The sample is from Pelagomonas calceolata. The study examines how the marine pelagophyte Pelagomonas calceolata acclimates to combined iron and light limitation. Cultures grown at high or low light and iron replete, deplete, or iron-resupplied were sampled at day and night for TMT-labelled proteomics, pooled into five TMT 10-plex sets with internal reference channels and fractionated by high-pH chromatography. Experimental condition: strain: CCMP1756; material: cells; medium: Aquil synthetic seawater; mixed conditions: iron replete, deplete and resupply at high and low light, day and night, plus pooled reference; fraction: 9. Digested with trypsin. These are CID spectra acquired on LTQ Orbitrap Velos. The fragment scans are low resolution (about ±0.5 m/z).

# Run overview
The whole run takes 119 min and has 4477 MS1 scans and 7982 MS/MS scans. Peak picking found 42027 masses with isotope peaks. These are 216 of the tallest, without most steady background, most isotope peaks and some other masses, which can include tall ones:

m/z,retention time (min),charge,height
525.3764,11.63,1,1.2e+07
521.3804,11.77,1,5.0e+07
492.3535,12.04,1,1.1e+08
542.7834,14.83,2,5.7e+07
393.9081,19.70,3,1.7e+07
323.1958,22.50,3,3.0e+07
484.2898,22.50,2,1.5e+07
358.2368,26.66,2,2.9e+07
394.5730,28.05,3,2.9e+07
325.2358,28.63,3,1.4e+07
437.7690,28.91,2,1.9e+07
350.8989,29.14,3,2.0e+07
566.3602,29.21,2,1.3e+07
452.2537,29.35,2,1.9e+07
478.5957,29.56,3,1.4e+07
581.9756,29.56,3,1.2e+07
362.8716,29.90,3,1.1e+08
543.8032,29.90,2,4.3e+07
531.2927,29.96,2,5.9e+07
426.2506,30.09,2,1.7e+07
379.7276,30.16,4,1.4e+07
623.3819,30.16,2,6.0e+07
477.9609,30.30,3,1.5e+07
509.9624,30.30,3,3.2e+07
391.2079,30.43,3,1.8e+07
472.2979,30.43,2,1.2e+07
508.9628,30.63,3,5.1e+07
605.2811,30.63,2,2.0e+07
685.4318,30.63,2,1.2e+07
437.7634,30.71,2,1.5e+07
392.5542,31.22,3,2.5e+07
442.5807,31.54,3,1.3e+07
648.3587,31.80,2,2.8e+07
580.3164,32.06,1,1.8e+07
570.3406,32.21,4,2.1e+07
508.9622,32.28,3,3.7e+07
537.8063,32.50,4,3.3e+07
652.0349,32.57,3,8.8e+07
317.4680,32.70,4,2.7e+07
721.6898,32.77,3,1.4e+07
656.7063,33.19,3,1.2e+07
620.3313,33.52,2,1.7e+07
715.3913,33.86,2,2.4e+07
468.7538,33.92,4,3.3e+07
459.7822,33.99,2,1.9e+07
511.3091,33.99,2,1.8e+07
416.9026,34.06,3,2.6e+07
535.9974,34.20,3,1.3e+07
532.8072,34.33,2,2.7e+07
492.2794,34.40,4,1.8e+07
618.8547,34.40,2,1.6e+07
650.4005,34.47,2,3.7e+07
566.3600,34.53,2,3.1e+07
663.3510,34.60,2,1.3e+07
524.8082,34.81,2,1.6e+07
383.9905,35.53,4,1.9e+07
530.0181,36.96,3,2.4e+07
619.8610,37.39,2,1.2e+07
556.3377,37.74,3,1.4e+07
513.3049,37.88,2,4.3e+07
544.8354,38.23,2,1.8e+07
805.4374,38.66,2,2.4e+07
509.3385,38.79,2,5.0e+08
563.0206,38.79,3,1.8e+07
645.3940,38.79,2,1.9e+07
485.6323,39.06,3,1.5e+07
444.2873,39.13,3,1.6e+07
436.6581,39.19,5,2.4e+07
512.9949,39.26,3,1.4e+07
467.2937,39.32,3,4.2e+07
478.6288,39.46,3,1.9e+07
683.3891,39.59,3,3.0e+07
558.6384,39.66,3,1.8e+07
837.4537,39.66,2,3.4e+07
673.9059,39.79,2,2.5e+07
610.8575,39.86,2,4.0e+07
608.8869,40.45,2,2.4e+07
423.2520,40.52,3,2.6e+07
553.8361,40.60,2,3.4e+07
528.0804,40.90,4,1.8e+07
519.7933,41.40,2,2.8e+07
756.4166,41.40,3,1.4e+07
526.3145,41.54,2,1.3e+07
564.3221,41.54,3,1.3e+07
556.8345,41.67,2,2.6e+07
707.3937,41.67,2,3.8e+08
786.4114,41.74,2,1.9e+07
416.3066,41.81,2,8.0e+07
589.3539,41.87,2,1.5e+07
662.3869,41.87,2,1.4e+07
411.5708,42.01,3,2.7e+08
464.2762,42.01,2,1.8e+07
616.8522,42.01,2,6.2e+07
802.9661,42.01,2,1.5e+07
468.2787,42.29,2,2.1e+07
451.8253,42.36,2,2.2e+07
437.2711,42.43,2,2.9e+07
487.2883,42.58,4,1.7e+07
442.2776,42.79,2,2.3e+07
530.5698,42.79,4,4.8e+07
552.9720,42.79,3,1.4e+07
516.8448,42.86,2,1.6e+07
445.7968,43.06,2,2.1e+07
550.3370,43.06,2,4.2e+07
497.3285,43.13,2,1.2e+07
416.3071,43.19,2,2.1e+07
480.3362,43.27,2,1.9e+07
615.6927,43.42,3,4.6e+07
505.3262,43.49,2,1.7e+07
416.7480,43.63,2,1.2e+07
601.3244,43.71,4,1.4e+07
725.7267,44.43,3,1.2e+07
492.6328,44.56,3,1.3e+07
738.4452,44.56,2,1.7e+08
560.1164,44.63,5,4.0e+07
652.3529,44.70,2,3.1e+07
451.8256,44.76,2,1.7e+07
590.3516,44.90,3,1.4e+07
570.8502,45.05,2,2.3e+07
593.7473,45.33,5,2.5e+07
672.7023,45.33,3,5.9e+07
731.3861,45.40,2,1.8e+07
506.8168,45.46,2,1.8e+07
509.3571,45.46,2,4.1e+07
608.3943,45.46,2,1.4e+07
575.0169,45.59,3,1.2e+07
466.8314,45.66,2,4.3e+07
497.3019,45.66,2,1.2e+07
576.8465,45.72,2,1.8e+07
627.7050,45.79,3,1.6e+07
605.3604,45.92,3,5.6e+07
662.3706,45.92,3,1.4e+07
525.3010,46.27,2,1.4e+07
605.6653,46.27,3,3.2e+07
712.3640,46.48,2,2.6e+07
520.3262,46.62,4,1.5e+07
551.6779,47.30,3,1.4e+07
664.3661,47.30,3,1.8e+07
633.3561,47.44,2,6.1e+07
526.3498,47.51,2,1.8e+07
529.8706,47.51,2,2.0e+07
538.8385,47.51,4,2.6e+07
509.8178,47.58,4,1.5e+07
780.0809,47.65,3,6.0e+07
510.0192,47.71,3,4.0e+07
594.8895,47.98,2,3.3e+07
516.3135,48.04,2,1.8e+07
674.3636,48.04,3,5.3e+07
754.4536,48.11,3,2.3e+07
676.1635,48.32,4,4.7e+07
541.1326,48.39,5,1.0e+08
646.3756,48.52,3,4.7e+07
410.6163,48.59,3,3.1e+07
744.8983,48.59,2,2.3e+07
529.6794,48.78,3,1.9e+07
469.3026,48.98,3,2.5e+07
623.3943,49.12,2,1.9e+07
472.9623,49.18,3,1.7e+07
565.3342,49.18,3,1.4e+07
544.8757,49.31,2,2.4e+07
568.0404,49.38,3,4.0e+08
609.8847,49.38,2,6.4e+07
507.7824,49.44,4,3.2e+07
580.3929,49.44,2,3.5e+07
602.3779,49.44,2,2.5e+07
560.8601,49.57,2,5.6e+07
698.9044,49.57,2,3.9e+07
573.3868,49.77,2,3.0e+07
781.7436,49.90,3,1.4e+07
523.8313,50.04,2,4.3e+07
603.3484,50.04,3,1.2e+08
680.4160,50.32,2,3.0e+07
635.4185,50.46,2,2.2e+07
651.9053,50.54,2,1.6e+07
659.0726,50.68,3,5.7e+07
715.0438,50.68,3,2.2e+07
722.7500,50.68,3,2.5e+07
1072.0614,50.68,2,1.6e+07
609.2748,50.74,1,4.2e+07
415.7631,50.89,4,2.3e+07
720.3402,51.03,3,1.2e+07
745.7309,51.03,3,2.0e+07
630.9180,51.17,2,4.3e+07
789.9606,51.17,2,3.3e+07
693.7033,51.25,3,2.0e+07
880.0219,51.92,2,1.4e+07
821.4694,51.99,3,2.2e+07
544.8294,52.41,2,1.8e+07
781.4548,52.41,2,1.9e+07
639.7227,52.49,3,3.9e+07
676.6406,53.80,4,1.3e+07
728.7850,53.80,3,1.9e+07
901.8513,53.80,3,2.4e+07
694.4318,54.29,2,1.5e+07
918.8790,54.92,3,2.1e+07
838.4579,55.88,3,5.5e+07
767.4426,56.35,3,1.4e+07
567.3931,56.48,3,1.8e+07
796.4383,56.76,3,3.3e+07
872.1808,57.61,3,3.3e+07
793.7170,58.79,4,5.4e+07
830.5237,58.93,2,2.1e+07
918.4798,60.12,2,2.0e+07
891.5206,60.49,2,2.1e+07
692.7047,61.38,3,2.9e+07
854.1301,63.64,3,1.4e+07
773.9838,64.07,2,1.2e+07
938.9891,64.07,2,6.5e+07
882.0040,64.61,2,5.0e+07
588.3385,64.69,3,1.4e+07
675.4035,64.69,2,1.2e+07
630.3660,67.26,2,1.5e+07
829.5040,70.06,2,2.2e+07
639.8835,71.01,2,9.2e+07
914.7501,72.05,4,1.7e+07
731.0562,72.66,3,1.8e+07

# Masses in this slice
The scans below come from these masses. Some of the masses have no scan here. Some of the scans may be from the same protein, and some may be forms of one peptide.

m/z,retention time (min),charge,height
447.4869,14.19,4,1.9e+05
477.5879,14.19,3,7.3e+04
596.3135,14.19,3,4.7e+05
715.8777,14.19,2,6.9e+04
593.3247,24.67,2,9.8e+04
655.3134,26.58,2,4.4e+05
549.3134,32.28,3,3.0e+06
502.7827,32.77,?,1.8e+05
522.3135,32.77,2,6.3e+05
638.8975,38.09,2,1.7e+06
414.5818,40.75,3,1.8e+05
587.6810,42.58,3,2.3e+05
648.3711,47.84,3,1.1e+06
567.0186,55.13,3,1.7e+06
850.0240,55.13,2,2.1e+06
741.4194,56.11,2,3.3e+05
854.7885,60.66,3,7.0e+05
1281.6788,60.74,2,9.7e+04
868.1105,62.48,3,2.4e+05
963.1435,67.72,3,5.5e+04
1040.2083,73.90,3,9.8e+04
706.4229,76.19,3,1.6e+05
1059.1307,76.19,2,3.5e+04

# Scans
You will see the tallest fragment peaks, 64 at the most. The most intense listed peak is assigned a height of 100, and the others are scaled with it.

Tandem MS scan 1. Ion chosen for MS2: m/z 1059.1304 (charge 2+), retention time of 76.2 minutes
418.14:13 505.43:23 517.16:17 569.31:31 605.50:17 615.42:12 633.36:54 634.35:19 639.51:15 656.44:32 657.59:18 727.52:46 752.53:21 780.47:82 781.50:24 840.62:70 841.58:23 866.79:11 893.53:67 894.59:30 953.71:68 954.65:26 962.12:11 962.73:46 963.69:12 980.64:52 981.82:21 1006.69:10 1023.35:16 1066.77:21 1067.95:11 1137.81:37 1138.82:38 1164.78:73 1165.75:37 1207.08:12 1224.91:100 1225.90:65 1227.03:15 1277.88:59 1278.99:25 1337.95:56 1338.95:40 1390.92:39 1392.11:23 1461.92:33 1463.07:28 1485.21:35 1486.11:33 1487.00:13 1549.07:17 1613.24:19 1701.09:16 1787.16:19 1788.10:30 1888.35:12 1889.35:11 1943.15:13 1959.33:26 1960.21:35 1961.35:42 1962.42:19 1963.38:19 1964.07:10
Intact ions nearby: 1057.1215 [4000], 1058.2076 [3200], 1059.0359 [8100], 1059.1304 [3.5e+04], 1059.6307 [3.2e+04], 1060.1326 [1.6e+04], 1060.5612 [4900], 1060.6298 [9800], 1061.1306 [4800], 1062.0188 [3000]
Ion assignments: b_3 at 505.43; y_5 or y_11++ at 569.31; a_4 at 605.50; b_4-H2O at 615.42; b_4 at 633.36; b_4 iso1 at 634.35; y_6-NH3 at 639.51; y_6 at 656.44; y_6 iso1 at 657.59; y_7 at 727.52; a_5 at 752.53; b_5 at 780.47; b_5 iso1 at 781.50; y_8 at 840.62; y_8 iso1 at 841.58; b_6 at 893.53; b_6 iso1 at 894.59; y_9 at 953.71; y_9 iso1 at 954.65; b_7 at 980.64; b_7 iso1 at 981.82; y_10 at 1066.77; y_10 iso1 at 1067.95; y_11 at 1137.81; b_9 at 1164.78; b_9 iso1 at 1165.75; y_12 at 1224.91; y_12 iso1 at 1225.90; b_10 at 1277.88; b_10 iso1 at 1278.99; y_13 at 1337.95; y_13 iso1 at 1338.95; b_11 at 1390.92; b_11 iso1 at 1392.11; b_12 at 1461.92; b_12 iso1 at 1463.07; b_13 at 1549.07; y_15 at 1613.24; y_17 at 1787.16; b_17 at 1943.15
ID: (+229.16)-TSSQFLSALLLASPLLAR - 0.99

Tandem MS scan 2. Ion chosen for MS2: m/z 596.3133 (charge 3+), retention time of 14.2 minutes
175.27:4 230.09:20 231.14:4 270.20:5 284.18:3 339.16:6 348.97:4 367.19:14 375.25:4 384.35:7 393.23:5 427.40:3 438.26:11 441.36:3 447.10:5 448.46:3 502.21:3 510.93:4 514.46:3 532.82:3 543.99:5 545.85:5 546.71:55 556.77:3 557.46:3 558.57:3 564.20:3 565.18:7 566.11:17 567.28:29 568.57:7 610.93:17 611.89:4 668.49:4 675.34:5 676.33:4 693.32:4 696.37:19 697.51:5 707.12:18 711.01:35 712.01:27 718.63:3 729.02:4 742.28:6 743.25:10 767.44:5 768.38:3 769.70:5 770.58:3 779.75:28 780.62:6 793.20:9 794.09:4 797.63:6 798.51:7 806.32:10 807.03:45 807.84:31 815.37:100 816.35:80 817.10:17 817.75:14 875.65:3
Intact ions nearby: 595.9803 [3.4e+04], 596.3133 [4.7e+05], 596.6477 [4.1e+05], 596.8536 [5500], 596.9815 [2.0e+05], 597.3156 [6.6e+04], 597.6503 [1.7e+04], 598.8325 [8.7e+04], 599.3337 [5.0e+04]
Ion assignments: b_1 at 367.19; b_5++ at 384.35; b_2 at 438.26; y_6++ at 510.93; y_7++ at 546.71; b_3 at 567.28; y_8++ at 610.93; y_9++ at 675.34; b_4 at 696.37; b_4 iso1 at 697.51; b_8++ at 707.12; y_10++ at 711.01; b_5 at 767.44; b_5 iso1 at 768.38; b_10++ at 807.03
ID: (+229.16)-HAEEAQC(+57.02)K(+229.16)AER - 0.99

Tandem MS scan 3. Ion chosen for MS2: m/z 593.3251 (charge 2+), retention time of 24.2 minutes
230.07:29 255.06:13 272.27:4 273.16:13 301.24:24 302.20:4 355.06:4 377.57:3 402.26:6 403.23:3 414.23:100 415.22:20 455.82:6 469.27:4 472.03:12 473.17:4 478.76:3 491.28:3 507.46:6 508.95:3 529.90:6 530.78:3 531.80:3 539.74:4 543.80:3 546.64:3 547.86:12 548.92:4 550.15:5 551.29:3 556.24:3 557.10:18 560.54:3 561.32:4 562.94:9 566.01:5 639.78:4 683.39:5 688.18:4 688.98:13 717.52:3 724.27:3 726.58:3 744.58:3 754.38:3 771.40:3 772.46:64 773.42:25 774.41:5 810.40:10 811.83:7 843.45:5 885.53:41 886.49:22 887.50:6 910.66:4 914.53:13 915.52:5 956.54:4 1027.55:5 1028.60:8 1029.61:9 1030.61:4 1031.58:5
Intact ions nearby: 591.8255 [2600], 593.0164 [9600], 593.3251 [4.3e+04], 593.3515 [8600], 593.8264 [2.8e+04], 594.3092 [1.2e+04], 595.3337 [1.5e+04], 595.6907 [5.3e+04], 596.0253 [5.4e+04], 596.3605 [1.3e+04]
Ion assignments: y_2 at 272.27; a_1 at 273.16; b_1 at 301.24; y_4 at 414.23; y_4 iso1 at 415.22; b_3 at 469.27; y_7 at 717.52; b_6-H2O at 754.38; y_8-NH3 at 771.40; b_6 at 772.46; b_6 iso1 at 773.42; b_7 at 843.45; y_9 at 885.53; y_9 iso1 at 886.49; b_8 at 914.53; b_8 iso1 at 915.52
ID: (+229.16)-APASTDAAPR - 0.99

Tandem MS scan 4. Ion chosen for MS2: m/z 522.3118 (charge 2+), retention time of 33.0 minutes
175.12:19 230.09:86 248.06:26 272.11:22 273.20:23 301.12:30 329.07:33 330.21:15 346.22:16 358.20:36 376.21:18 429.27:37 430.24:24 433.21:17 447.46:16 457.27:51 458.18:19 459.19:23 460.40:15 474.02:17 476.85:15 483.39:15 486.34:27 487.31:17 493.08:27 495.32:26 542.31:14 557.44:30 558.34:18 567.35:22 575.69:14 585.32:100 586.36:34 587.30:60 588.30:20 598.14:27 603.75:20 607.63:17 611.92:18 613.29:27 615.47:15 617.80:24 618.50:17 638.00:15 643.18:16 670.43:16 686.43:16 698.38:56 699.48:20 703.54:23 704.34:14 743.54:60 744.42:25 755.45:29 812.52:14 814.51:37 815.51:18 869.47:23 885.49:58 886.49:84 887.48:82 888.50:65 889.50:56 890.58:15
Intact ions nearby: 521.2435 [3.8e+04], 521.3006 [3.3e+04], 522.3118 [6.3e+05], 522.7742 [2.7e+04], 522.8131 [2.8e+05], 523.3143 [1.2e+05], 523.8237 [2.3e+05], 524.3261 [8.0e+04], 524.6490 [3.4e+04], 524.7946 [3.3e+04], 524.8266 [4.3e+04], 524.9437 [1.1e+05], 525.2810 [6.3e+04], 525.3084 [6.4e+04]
Ion assignments: y_1 at 175.12; y_5++ at 230.09; y_3-NH3 at 272.11; a_1 at 273.20; b_1 at 301.12; y_4 at 346.22; b_2 at 358.20; a_3 at 429.27; b_3 at 457.27; b_3 iso1 at 458.18; y_5 at 459.19; a_4 at 486.34; b_5-H2O at 567.35; b_5 at 585.32; b_5 iso1 at 586.36; y_7 at 587.30; y_7 iso1 at 588.30; a_6 at 670.43; y_8 at 686.43; b_6 at 698.38; b_6 iso1 at 699.48; y_9 at 743.54; y_9 iso1 at 744.42; b_7 at 755.45; b_8 at 812.52; b_9 at 869.47
ID: (+229.16)-AGVGAIGGGR - 0.99

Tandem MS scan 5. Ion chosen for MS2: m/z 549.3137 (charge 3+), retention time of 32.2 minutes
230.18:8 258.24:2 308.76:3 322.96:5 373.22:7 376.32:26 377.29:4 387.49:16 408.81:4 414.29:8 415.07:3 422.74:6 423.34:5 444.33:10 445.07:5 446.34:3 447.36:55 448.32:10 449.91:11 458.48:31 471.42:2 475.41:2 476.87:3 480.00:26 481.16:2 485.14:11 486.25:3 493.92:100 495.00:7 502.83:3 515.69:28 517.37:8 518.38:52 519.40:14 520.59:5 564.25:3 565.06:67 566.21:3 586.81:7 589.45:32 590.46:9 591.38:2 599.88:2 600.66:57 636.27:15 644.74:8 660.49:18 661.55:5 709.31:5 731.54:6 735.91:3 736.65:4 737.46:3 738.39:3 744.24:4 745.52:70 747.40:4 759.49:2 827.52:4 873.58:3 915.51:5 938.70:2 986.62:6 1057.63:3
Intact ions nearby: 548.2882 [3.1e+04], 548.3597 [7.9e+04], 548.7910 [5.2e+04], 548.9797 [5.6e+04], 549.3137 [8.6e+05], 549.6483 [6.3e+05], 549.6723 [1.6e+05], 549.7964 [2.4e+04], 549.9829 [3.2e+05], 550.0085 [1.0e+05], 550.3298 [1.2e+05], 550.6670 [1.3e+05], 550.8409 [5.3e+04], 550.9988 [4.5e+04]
Ion assignments: b_2++ at 258.24; y_1 at 376.32; y_1 iso1 at 377.29; b_4++ at 387.49; b_5++ at 422.74; y_2 at 447.36; y_2 iso1 at 448.32; b_6++ at 458.48; b_7-H2O++ or b_7-NH3++ at 485.14; b_7++ at 493.92; y_3 at 518.38; y_3 iso1 at 519.40; b_9++ at 565.06; y_4 at 589.45; y_4 iso1 at 590.46; b_10++ at 600.66; b_11++ at 636.27; y_11++ at 644.74; y_5 at 660.49; y_5 iso1 at 661.55; y_6 at 731.54; y_8 at 873.58; b_6 at 915.51; b_7 at 986.62; b_8 at 1057.63
ID: (+229.16)-EREEAAAAAAAK(+229.16) - 0.99

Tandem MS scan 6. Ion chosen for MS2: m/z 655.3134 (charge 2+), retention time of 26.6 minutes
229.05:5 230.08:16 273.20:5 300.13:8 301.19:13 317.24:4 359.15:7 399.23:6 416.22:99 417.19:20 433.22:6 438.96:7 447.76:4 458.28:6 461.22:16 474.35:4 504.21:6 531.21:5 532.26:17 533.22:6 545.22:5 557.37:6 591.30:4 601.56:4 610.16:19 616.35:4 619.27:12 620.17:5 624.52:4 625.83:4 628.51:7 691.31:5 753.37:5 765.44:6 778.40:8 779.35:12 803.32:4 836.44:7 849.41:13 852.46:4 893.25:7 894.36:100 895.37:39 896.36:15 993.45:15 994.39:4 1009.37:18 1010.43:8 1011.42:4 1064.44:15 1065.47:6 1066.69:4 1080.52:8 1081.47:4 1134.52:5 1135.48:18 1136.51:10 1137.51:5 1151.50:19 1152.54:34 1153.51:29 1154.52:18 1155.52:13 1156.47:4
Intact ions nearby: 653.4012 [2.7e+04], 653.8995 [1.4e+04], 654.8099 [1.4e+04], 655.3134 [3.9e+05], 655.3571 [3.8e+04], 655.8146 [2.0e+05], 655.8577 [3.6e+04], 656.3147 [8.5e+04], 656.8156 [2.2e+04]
Ion assignments: y_2-NH3 at 229.05; a_1 at 273.20; y_3-NH3 at 300.13; b_1 at 301.19; y_3 at 317.24; y_4-NH3 at 399.23; y_4 at 416.22; y_4 iso1 at 417.19; a_2 at 433.22; b_2 at 461.22; a_3 at 504.21; y_5 at 531.21; b_3 at 532.26; b_3 iso1 at 533.22; a_4 at 591.30; b_4 at 619.27; b_4 iso1 at 620.17; y_6 at 691.31; y_7 at 778.40; b_5 at 779.35; y_8 at 849.41; b_6 at 894.36; b_6 iso1 at 895.37; b_7 at 993.45; b_7 iso1 at 994.39; y_9 at 1009.37; y_9 iso1 at 1010.43; b_8 at 1064.44; b_8 iso1 at 1065.47; b_9 at 1135.48; b_9 iso1 at 1136.51
ID: (+229.16)-AC(+57.02)ASC(+57.02)DVAAR - 0.99

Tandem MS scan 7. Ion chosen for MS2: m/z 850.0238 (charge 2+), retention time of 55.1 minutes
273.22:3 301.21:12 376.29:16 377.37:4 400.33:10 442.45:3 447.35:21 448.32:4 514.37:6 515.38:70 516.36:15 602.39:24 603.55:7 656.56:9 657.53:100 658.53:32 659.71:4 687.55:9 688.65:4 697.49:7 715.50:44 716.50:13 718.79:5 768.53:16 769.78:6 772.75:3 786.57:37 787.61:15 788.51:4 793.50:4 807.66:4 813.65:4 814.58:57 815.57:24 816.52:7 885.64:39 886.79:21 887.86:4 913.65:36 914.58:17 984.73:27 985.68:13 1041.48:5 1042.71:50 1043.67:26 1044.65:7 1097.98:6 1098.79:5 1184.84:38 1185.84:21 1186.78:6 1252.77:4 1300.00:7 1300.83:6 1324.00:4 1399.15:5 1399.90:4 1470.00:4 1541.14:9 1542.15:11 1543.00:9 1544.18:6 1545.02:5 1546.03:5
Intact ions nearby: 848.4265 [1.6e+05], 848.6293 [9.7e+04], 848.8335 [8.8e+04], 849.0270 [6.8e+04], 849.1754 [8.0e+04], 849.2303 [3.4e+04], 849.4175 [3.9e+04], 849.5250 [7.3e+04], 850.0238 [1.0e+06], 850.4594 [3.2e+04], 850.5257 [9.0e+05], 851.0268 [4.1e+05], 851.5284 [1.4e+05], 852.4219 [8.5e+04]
Ion assignments: a_1 at 273.22; b_1 at 301.21; y_1 at 376.29; y_1 iso1 at 377.37; b_2 at 400.33; y_2 at 447.35; y_2 iso1 at 448.32; b_3 at 515.38; b_3 iso1 at 516.36; b_4 at 602.39; b_4 iso1 at 603.55; y_4 at 657.53; y_4 iso1 at 658.53; a_5 at 687.55; b_5-H2O at 697.49; b_5 at 715.50; b_5 iso1 at 716.50; y_5-H2O at 768.53; y_5 at 786.57; y_5 iso1 at 787.61; b_6 at 814.58; b_6 iso1 at 815.57; y_6 at 885.64; y_6 iso1 at 886.79; b_7 at 913.65; b_7 iso1 at 914.58; y_7 at 984.73; y_7 iso1 at 985.68; b_8 at 1042.71; b_8 iso1 at 1043.67; y_9 at 1184.84; y_9 iso1 at 1185.84; b_10 at 1252.77; b_11 at 1324.00
ID: (+229.16)-AVDSLVVEPIAK(+229.16) - 0.99

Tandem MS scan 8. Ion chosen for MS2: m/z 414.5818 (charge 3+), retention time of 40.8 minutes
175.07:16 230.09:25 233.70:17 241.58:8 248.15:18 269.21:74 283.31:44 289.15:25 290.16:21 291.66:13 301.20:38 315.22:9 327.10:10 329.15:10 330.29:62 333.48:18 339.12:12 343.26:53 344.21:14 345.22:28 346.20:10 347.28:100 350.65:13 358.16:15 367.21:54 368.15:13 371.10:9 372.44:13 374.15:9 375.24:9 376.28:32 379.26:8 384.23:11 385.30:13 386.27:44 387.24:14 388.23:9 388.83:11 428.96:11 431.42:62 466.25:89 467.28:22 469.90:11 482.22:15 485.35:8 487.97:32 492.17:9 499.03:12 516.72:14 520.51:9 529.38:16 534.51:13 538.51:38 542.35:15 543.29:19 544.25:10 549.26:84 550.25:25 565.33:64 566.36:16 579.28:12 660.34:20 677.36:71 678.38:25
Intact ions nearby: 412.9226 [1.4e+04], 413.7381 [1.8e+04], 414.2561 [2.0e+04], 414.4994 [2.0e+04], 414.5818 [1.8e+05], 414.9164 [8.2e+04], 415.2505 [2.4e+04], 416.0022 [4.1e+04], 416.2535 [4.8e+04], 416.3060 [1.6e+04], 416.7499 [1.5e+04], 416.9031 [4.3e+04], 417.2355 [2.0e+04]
Ion assignments: y_1 at 175.07; b_2++ at 233.70; b_3++ at 283.31; y_2 at 289.15; y_5++ or a_1 at 339.12; b_4++ at 347.28; b_1 at 367.21; b_1 iso1 at 368.15; y_3-H2O at 384.23; y_6++ at 388.83; b_2 at 466.25; b_2 iso1 at 467.28; b_7++ at 534.51; y_4 at 549.26; y_4 iso1 at 550.25; b_3 at 565.33; b_3 iso1 at 566.36; y_5 at 677.36; y_5 iso1 at 678.38
ID: (+229.16)-HVVQFLNR - 0.80

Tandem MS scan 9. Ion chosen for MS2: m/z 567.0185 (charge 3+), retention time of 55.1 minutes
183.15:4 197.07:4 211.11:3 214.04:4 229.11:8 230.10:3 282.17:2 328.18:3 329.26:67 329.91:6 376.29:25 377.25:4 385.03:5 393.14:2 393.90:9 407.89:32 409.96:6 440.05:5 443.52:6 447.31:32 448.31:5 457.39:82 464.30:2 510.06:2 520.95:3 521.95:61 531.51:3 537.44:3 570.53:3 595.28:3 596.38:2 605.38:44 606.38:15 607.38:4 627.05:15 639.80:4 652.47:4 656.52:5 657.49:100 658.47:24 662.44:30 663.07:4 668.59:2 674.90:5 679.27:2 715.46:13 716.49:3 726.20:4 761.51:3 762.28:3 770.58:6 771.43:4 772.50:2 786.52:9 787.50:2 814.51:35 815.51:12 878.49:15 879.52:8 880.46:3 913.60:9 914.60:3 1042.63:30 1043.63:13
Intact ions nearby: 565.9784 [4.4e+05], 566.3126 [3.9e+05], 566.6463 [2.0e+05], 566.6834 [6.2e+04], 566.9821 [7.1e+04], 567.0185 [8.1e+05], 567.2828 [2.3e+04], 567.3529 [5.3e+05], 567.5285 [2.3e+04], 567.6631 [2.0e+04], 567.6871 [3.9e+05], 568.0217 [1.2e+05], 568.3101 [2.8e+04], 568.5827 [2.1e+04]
The same neutral mass as scan 7, at another charge and at about the same time. Recurring here: scan 7's b_5, b_6, b_7, b_8, y_1, y_2, y_4 and y_5.
Ion assignments: y_4++ at 329.26; y_1 at 376.29; y_1 iso1 at 377.25; y_5++ at 393.90; b_6++ at 407.89; y_6++ at 443.52; y_2 at 447.31; b_7++ at 457.39; b_8++ at 521.95; b_9++ at 570.53; b_10++ at 627.05; y_4 at 657.49; y_4 iso1 at 658.47; b_11++ at 662.44; b_5 at 715.46; b_5 iso1 at 716.49; y_5 at 786.52; y_5 iso1 at 787.50; b_6 at 814.51; b_6 iso1 at 815.51; b_7 at 913.60; b_7 iso1 at 914.60; b_8 at 1042.63; b_8 iso1 at 1043.63
ID: (+229.16)-AVDSLVVEPIAK(+229.16) - 0.99

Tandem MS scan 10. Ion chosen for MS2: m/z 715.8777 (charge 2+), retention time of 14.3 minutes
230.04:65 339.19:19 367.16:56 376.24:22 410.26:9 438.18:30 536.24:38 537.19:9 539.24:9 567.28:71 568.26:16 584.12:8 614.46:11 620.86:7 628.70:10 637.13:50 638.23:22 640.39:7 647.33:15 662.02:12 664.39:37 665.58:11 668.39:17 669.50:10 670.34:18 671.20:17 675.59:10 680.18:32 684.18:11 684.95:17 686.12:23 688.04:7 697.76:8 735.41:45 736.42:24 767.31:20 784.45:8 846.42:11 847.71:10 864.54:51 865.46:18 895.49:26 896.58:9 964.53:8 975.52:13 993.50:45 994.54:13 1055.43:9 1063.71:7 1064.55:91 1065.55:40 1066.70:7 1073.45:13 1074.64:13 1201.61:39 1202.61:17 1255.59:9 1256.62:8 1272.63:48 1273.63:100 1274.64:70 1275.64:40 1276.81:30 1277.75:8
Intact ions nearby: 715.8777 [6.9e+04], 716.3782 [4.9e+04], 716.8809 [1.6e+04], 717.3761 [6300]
Compared with scan 2, this peptide measures about 356.18 Da lighter. Recurring here: scan 2's b_1, b_2, b_3 and b_5.
Ion assignments: a_1 at 339.19; b_1 at 367.16; y_1 at 376.24; a_2 at 410.26; b_2 at 438.18; y_2 at 536.24; y_2 iso1 at 537.19; a_3 at 539.24; b_3 at 567.28; b_3 iso1 at 568.26; y_3-NH3 at 647.33; y_3 at 664.39; y_3 iso1 at 665.58; a_4 at 668.39; y_4 at 735.41; y_4 iso1 at 736.42; b_5 at 767.31; y_5-H2O at 846.42; y_5 at 864.54; y_5 iso1 at 865.46; b_6 at 895.49; b_6 iso1 at 896.58; y_6 at 993.50; y_6 iso1 at 994.54; b_7 at 1055.43; y_7 at 1064.55; y_7 iso1 at 1065.55
ID: (+229.16)-HAEEAQC(+57.02)K(+229.16) - 0.99

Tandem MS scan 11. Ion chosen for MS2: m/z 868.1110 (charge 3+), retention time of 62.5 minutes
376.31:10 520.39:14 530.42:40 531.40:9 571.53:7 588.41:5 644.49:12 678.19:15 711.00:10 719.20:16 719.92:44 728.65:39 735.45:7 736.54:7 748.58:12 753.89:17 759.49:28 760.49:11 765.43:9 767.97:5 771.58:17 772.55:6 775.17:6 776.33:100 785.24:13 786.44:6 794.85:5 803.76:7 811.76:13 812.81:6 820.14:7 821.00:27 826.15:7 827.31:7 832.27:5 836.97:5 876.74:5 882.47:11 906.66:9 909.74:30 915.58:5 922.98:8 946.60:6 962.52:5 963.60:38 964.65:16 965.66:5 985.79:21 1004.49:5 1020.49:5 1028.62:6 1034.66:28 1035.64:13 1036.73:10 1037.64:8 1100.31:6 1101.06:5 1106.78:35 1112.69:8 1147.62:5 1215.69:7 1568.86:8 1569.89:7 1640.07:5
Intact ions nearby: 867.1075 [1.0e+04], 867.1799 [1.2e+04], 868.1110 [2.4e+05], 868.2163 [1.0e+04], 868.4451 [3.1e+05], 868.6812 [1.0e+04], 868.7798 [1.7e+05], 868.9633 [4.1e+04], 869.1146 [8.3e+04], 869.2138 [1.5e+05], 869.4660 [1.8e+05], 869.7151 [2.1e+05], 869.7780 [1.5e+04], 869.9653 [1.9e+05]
Ion assignments: y_1 at 376.31; y_3 at 530.42; y_3 iso1 at 531.40; b_4 at 588.41; y_4 at 644.49; b_10++ at 678.19; b_11++ at 728.65; b_5 at 735.45; y_5 at 759.49; y_5 iso1 at 760.49; b_12-H2O++ at 776.33; b_12++ at 785.24; b_13-H2O++ at 811.76; b_6 at 882.47; y_6 at 906.66; y_7-NH3 at 946.60; y_7 at 963.60; y_7 iso1 at 964.65; y_8 at 1034.66; y_8 iso1 at 1035.64; b_8 at 1112.69; y_9 at 1147.62; b_12 at 1568.86; b_12 iso1 at 1569.89
ID: (+229.16)-SAAEFFTENQTIAGFDNPGK(+229.16) - 0.99

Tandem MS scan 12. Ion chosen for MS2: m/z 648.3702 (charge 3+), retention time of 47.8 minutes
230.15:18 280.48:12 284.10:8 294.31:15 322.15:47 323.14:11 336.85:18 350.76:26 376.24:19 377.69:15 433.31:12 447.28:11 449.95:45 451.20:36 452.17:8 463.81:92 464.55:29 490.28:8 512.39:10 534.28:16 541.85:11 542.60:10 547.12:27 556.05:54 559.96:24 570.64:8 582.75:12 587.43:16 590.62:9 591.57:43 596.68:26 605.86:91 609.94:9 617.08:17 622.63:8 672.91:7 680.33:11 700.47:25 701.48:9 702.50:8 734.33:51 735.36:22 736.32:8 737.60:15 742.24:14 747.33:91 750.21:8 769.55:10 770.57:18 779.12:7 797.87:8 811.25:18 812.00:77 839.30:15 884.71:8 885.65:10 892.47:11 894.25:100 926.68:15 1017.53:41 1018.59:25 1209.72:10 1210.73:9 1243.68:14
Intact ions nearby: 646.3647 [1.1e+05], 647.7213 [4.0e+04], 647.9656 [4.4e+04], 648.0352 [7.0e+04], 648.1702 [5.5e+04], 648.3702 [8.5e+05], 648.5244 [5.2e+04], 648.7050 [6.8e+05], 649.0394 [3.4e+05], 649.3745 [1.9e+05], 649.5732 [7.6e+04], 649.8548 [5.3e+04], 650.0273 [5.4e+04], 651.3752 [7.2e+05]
Ion assignments: y_4++ at 284.10; b_1++ at 294.31; y_2 at 322.15; b_2++ at 350.76; y_3 at 451.20; y_3 iso1 at 452.17; b_4++ at 463.81; b_5++ at 512.39; b_6++ at 556.05; b_1 at 587.43; b_7++ at 605.86; y_11++ at 622.63; b_2 at 700.47; b_2 iso1 at 701.48; y_6 at 734.33; y_6 iso1 at 735.36; b_10++ at 747.33; a_3 at 769.55; b_4 at 926.68; y_9 at 1017.53; y_9 iso1 at 1018.59; b_7 at 1209.72; b_7 iso1 at 1210.73; y_11 at 1243.68
ID: (+229.16)-K(+229.16)LPEPSVPADEFR - 0.99

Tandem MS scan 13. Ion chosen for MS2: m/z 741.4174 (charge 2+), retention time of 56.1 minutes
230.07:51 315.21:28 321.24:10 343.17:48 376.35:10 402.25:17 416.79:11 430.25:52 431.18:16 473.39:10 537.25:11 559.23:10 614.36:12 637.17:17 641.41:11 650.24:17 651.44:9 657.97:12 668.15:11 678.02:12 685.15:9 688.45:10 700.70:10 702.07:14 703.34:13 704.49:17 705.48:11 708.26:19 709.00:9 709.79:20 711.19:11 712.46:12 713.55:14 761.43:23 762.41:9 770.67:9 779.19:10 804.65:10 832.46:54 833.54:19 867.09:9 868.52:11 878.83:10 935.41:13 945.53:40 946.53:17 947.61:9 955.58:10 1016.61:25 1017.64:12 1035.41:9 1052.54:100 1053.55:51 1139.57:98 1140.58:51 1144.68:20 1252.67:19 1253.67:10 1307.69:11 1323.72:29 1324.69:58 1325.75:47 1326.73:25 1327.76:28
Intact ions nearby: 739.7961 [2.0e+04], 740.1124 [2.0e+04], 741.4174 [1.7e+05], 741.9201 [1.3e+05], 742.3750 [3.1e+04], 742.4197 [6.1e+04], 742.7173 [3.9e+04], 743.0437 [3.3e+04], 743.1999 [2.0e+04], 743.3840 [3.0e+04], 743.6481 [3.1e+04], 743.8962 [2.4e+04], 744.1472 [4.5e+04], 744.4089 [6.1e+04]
Ion assignments: a_1 at 315.21; b_1 at 343.17; a_2 at 402.25; b_2 at 430.25; b_2 iso1 at 431.18; y_4 at 537.25; b_4 at 614.36; y_5 at 650.24; b_5 at 761.43; b_5 iso1 at 762.41; b_6 at 832.46; b_6 iso1 at 833.54; y_7 at 868.52; b_7 at 945.53; b_7 iso1 at 946.53; y_8 at 955.58; b_8 at 1016.61; b_8 iso1 at 1017.64; y_9 at 1052.54; y_9 iso1 at 1053.55; y_10 at 1139.57; y_10 iso1 at 1140.58; b_9 at 1144.68; b_10 at 1307.69
ID: (+229.16)-LSPSFALAQYR - 0.99

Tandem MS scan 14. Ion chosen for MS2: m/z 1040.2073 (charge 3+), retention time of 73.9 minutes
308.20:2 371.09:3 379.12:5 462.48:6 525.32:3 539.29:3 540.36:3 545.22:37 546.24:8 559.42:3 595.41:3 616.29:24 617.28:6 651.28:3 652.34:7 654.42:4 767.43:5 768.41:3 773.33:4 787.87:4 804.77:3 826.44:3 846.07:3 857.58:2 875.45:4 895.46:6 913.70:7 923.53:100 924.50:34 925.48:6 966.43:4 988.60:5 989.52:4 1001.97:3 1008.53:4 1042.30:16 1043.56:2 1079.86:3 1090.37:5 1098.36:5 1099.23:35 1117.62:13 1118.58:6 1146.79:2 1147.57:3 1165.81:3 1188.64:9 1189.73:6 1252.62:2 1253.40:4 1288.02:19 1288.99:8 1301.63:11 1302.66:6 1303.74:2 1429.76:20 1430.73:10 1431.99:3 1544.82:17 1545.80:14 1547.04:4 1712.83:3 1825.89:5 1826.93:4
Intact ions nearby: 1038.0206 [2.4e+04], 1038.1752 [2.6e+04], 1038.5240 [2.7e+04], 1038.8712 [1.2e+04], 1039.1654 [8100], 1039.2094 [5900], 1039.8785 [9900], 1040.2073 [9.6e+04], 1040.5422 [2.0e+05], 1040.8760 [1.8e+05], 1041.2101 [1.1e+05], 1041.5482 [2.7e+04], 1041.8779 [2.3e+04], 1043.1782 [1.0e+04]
Ion assignments: y_5 at 545.22; y_5 iso1 at 546.24; y_6 at 616.29; y_6 iso1 at 617.28; y_15++ at 787.87; y_8 at 826.44; b_5 at 875.45; b_14++ at 913.70; y_9 at 923.53; y_9 iso1 at 924.50; b_6 at 988.60; b_6 iso1 at 989.52; b_16++ at 1042.30; b_7 at 1117.62; b_7 iso1 at 1118.58; b_8 at 1188.64; b_8 iso1 at 1189.73; b_21++ at 1288.02; b_9 at 1301.63; b_9 iso1 at 1302.66; b_10 at 1429.76; b_10 iso1 at 1430.73; b_11 at 1544.82; b_11 iso1 at 1545.80; b_13 at 1712.83; b_14 at 1825.89; b_14 iso1 at 1826.93
ID: (+229.16)-VC(+57.02)EWALEALQDPALQELPPLAPGESR - 0.99

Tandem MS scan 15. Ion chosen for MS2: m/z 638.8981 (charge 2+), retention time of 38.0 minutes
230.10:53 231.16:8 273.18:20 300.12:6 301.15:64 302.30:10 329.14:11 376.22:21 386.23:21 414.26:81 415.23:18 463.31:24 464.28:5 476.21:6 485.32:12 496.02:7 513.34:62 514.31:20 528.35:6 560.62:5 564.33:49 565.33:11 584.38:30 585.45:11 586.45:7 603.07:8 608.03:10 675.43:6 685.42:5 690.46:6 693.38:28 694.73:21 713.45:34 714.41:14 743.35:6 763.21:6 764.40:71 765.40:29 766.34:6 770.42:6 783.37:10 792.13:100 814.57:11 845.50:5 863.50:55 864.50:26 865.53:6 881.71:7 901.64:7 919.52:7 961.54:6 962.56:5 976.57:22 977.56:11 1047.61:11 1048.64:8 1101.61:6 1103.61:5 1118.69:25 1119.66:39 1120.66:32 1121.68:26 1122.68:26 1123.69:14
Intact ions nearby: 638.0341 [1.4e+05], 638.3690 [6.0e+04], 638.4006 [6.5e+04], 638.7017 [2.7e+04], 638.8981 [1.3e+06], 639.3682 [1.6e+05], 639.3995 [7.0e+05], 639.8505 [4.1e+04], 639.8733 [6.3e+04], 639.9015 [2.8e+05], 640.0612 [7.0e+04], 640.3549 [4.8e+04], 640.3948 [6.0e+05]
Ion assignments: a_1 at 273.18; b_1 at 301.15; y_1 at 376.22; a_2 at 386.23; b_2 at 414.26; b_2 iso1 at 415.23; y_2 at 463.31; y_2 iso1 at 464.28; a_3 at 485.32; b_3 at 513.34; b_3 iso1 at 514.31; y_3 at 564.33; y_3 iso1 at 565.33; b_4 at 584.38; b_4 iso1 at 585.45; y_4-H2O at 675.43; a_5 at 685.42; y_4 at 693.38; b_5 at 713.45; b_5 iso1 at 714.41; y_5 at 764.40; y_5 iso1 at 765.40; b_6 at 814.57; y_6-H2O at 845.50; y_6 at 863.50; y_6 iso1 at 864.50; b_7 at 901.64; y_7 at 976.57; y_7 iso1 at 977.56
ID: (+229.16)-AIVAETSK(+229.16) - 0.99

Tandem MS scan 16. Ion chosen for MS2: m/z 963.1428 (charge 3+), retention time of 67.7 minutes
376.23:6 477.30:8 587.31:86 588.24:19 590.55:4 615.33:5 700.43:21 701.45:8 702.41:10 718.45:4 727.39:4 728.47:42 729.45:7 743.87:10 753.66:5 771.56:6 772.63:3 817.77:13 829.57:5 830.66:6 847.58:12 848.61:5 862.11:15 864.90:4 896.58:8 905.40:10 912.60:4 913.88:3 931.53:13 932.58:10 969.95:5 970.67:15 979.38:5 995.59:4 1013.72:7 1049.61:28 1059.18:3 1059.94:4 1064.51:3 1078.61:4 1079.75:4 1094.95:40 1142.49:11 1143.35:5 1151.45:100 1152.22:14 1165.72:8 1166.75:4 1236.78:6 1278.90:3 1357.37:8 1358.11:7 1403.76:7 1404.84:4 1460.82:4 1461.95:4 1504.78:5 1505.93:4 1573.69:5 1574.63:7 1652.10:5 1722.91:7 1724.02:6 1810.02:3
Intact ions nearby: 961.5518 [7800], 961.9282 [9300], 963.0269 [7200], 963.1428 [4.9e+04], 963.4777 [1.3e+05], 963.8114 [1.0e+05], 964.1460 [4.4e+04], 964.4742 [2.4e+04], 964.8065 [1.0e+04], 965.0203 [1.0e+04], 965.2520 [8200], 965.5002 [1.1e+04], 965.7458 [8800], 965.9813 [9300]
Ion assignments: y_5 at 587.31; y_5 iso1 at 588.24; b_3 at 615.33; y_6 at 700.43; y_6 iso1 at 701.45; b_10++ at 702.41; b_4 at 728.47; b_4 iso1 at 729.45; b_11-H2O++ at 743.87; y_7 at 771.56; y_7 iso1 at 772.63; b_12-H2O++ at 817.77; b_13++ at 862.11; b_14-H2O++ at 896.58; b_14++ at 905.40; b_6 at 912.60; y_8 at 931.53; b_7-H2O at 995.59; b_7 at 1013.72; b_16++ at 1059.18; y_9 at 1078.61; y_9 iso1 at 1079.75; b_17++ at 1094.95; b_18++ at 1151.45; y_10 at 1165.72; y_10 iso1 at 1166.75; y_11 at 1236.78; b_22++ at 1357.37; b_10 at 1403.76; b_10 iso1 at 1404.84; b_11 at 1504.78; b_11 iso1 at 1505.93; b_13 at 1722.91; b_13 iso1 at 1724.02; b_14 at 1810.02
ID: (+229.16)-EQQLPSTENFTFASFC(+57.02)ALPTDVR - 0.99

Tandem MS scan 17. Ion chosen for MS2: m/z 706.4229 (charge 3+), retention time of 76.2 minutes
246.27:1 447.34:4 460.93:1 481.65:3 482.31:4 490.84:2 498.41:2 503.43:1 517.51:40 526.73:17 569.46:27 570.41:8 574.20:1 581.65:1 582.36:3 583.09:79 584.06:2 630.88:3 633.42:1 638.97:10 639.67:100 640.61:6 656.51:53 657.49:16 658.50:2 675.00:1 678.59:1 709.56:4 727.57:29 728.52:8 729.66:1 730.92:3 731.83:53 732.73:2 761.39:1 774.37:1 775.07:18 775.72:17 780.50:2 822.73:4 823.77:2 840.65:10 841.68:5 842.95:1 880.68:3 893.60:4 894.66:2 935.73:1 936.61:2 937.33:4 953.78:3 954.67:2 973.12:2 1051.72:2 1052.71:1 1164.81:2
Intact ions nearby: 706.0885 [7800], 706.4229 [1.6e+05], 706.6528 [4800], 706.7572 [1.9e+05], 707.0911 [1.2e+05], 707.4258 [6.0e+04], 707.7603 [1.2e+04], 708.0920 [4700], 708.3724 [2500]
Same neutral mass as scan 1, in a different charge state and at about the same time. Shared peaks include that scan's b_4, b_5, b_6, b_9, y_6, y_7, y_8 and y_9.
Ion assignments: b_7++ at 490.84; b_8++ at 526.73; y_5 at 569.46; y_5 iso1 at 570.41; b_9++ at 583.09; b_4 at 633.42; b_10++ at 639.67; y_6 at 656.51; y_6 iso1 at 657.49; y_7-H2O at 709.56; y_7 at 727.57; y_7 iso1 at 728.52; b_12++ at 731.83; b_13++ at 775.07; b_5 at 780.50; y_8 at 840.65; b_6 at 893.60; b_6 iso1 at 894.66; y_9 at 953.78; y_9 iso1 at 954.67; b_9 at 1164.81
ID: (+229.16)-TSSQFLSALLLASPLLAR - 0.99

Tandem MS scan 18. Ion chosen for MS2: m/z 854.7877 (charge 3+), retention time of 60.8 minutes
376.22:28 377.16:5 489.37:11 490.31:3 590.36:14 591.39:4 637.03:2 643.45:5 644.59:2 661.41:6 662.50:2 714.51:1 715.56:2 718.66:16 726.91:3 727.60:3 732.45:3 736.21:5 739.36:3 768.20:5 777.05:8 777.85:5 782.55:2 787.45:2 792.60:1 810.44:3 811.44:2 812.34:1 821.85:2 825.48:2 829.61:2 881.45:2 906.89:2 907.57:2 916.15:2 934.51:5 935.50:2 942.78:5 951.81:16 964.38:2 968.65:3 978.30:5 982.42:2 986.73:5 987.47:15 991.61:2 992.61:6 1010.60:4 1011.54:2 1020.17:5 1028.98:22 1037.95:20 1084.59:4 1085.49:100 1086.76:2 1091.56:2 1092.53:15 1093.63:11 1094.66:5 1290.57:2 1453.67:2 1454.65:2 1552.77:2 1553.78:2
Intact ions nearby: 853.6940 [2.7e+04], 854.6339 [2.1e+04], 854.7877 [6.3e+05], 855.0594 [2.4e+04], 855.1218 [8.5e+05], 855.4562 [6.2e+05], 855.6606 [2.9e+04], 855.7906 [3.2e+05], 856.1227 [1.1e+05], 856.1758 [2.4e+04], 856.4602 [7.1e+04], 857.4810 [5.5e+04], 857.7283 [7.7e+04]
Ion assignments: y_1 at 376.22; y_1 iso1 at 377.16; y_2 at 489.37; y_2 iso1 at 490.31; y_3 at 590.36; y_3 iso1 at 591.39; y_4-H2O at 643.45; y_4-H2O iso1 at 644.59; y_4 at 661.41; y_4 iso1 at 662.50; b_11-H2O++ at 718.66; y_11-H2O++ at 726.91; y_5 at 732.45; b_12++ at 777.05; b_5 at 787.45; b_14++ at 916.15; b_6 at 934.51; b_6 iso1 at 935.50; b_15++ at 951.81; b_16++ at 987.47; b_7 at 991.61; y_7-H2O at 992.61; y_7 at 1010.60; y_7 iso1 at 1011.54; b_17-H2O++ or b_17-NH3++ at 1028.98; b_17++ at 1037.95; b_18-H2O++ at 1085.49; y_8-H2O at 1091.56; b_8 at 1092.53; b_8 iso1 at 1093.63; b_11 at 1453.67; b_11 iso1 at 1454.65; b_12 at 1552.77
ID: (+229.16)-SVQQDFGTPTYVYDAATLK(+229.16) - 0.99

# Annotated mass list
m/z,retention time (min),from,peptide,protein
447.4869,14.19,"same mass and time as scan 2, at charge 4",(+229.16)-HAEEAQC(+57.02)K(+229.16)AER,Calmodulin (A0A7S3ZZN5)
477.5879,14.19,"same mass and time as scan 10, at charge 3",(+229.16)-HAEEAQC(+57.02)K(+229.16),Calmodulin (A0A7S3ZZN5)
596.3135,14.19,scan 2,(+229.16)-HAEEAQC(+57.02)K(+229.16)AER,Calmodulin (A0A7S3ZZN5)
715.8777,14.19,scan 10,(+229.16)-HAEEAQC(+57.02)K(+229.16),Calmodulin (A0A7S3ZZN5)
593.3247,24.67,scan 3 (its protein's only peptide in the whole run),(+229.16)-APASTDAAPR,GB1/RHD3-type G domain-containing protein (A0A7S3ZYD4) (rests on one peptide)
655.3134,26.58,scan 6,(+229.16)-AC(+57.02)ASC(+57.02)DVAAR,Uncharacterized protein (A0A7S4A2A4)
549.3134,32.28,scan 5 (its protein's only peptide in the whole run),(+229.16)-EREEAAAAAAAK(+229.16),Uncharacterized protein (A0A8J2SPL4) (rests on one peptide)
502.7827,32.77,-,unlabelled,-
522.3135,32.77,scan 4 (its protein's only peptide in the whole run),(+229.16)-AGVGAIGGGR,Cysteinyl-tRNA ligase anticodon binding domain-containing protein (A0A7S4E7J2) (rests on one peptide)
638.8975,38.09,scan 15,(+229.16)-AIVAETSK(+229.16),3-phosphoshikimate 1-carboxyvinyltransferase (A0A8J2WHE2)
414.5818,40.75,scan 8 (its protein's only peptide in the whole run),(+229.16)-HVVQFLNR (uncertain),"Palmitoyltransferase (A0A8J2X4F9), if the peptide is right (rests on one peptide)"
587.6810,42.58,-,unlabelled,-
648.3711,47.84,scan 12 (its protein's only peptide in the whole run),(+229.16)-K(+229.16)LPEPSVPADEFR,Uncharacterized protein (A0A8J2WYG4) (rests on one peptide)
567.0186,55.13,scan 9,(+229.16)-AVDSLVVEPIAK(+229.16),3-phosphoshikimate 1-carboxyvinyltransferase (A0A8J2WHE2)
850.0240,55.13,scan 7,(+229.16)-AVDSLVVEPIAK(+229.16),3-phosphoshikimate 1-carboxyvinyltransferase (A0A8J2WHE2)
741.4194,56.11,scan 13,(+229.16)-LSPSFALAQYR,Uncharacterized protein (A0A7S4A2A4)
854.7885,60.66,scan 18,(+229.16)-SVQQDFGTPTYVYDAATLK(+229.16),Diaminopimelate decarboxylase (A0A8J2X7A5)
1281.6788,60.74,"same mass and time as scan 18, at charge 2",(+229.16)-SVQQDFGTPTYVYDAATLK(+229.16),Diaminopimelate decarboxylase (A0A8J2X7A5)
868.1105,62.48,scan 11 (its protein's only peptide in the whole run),(+229.16)-SAAEFFTENQTIAGFDNPGK(+229.16),DNA topoisomerase VI subunit B transducer domain-containing protein (A0A8J2SQN5) (rests on one peptide)
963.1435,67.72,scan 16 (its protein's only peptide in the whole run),(+229.16)-EQQLPSTENFTFASFC(+57.02)ALPTDVR,AAA+ ATPase domain-containing protein (A0A8J2WYK5) (rests on one peptide)
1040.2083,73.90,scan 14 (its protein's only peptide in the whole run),(+229.16)-VC(+57.02)EWALEALQDPALQELPPLAPGESR,PARG catalytic Macro domain-containing protein (A0A7S4A337) (rests on one peptide)
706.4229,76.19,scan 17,(+229.16)-TSSQFLSALLLASPLLAR,3-phosphoshikimate 1-carboxyvinyltransferase (A0A8J2WHE2)
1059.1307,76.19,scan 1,(+229.16)-TSSQFLSALLLASPLLAR,3-phosphoshikimate 1-carboxyvinyltransferase (A0A8J2WHE2)

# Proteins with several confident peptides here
- Scans 1, 7, 9, 15 and 17: 3 peptides of 3-phosphoshikimate 1-carboxyvinyltransferase (PECAL_2P15870, A0A8J2WHE2). These scans cover residues 34-45, 209-226 and 397-404 of its 498 residues.
- Scans 2 and 10: 2 peptides of Calmodulin (PCAL00307_LOCUS14766, A0A7S3ZZN5). These scans cover residues 50-60 of its 235 residues.
- Scans 6 and 13: 2 peptides of Uncharacterized protein (PCAL00307_LOCUS16980, A0A7S4A2A4). These scans cover residues 471-481 and 934-943 of its 1057 residues.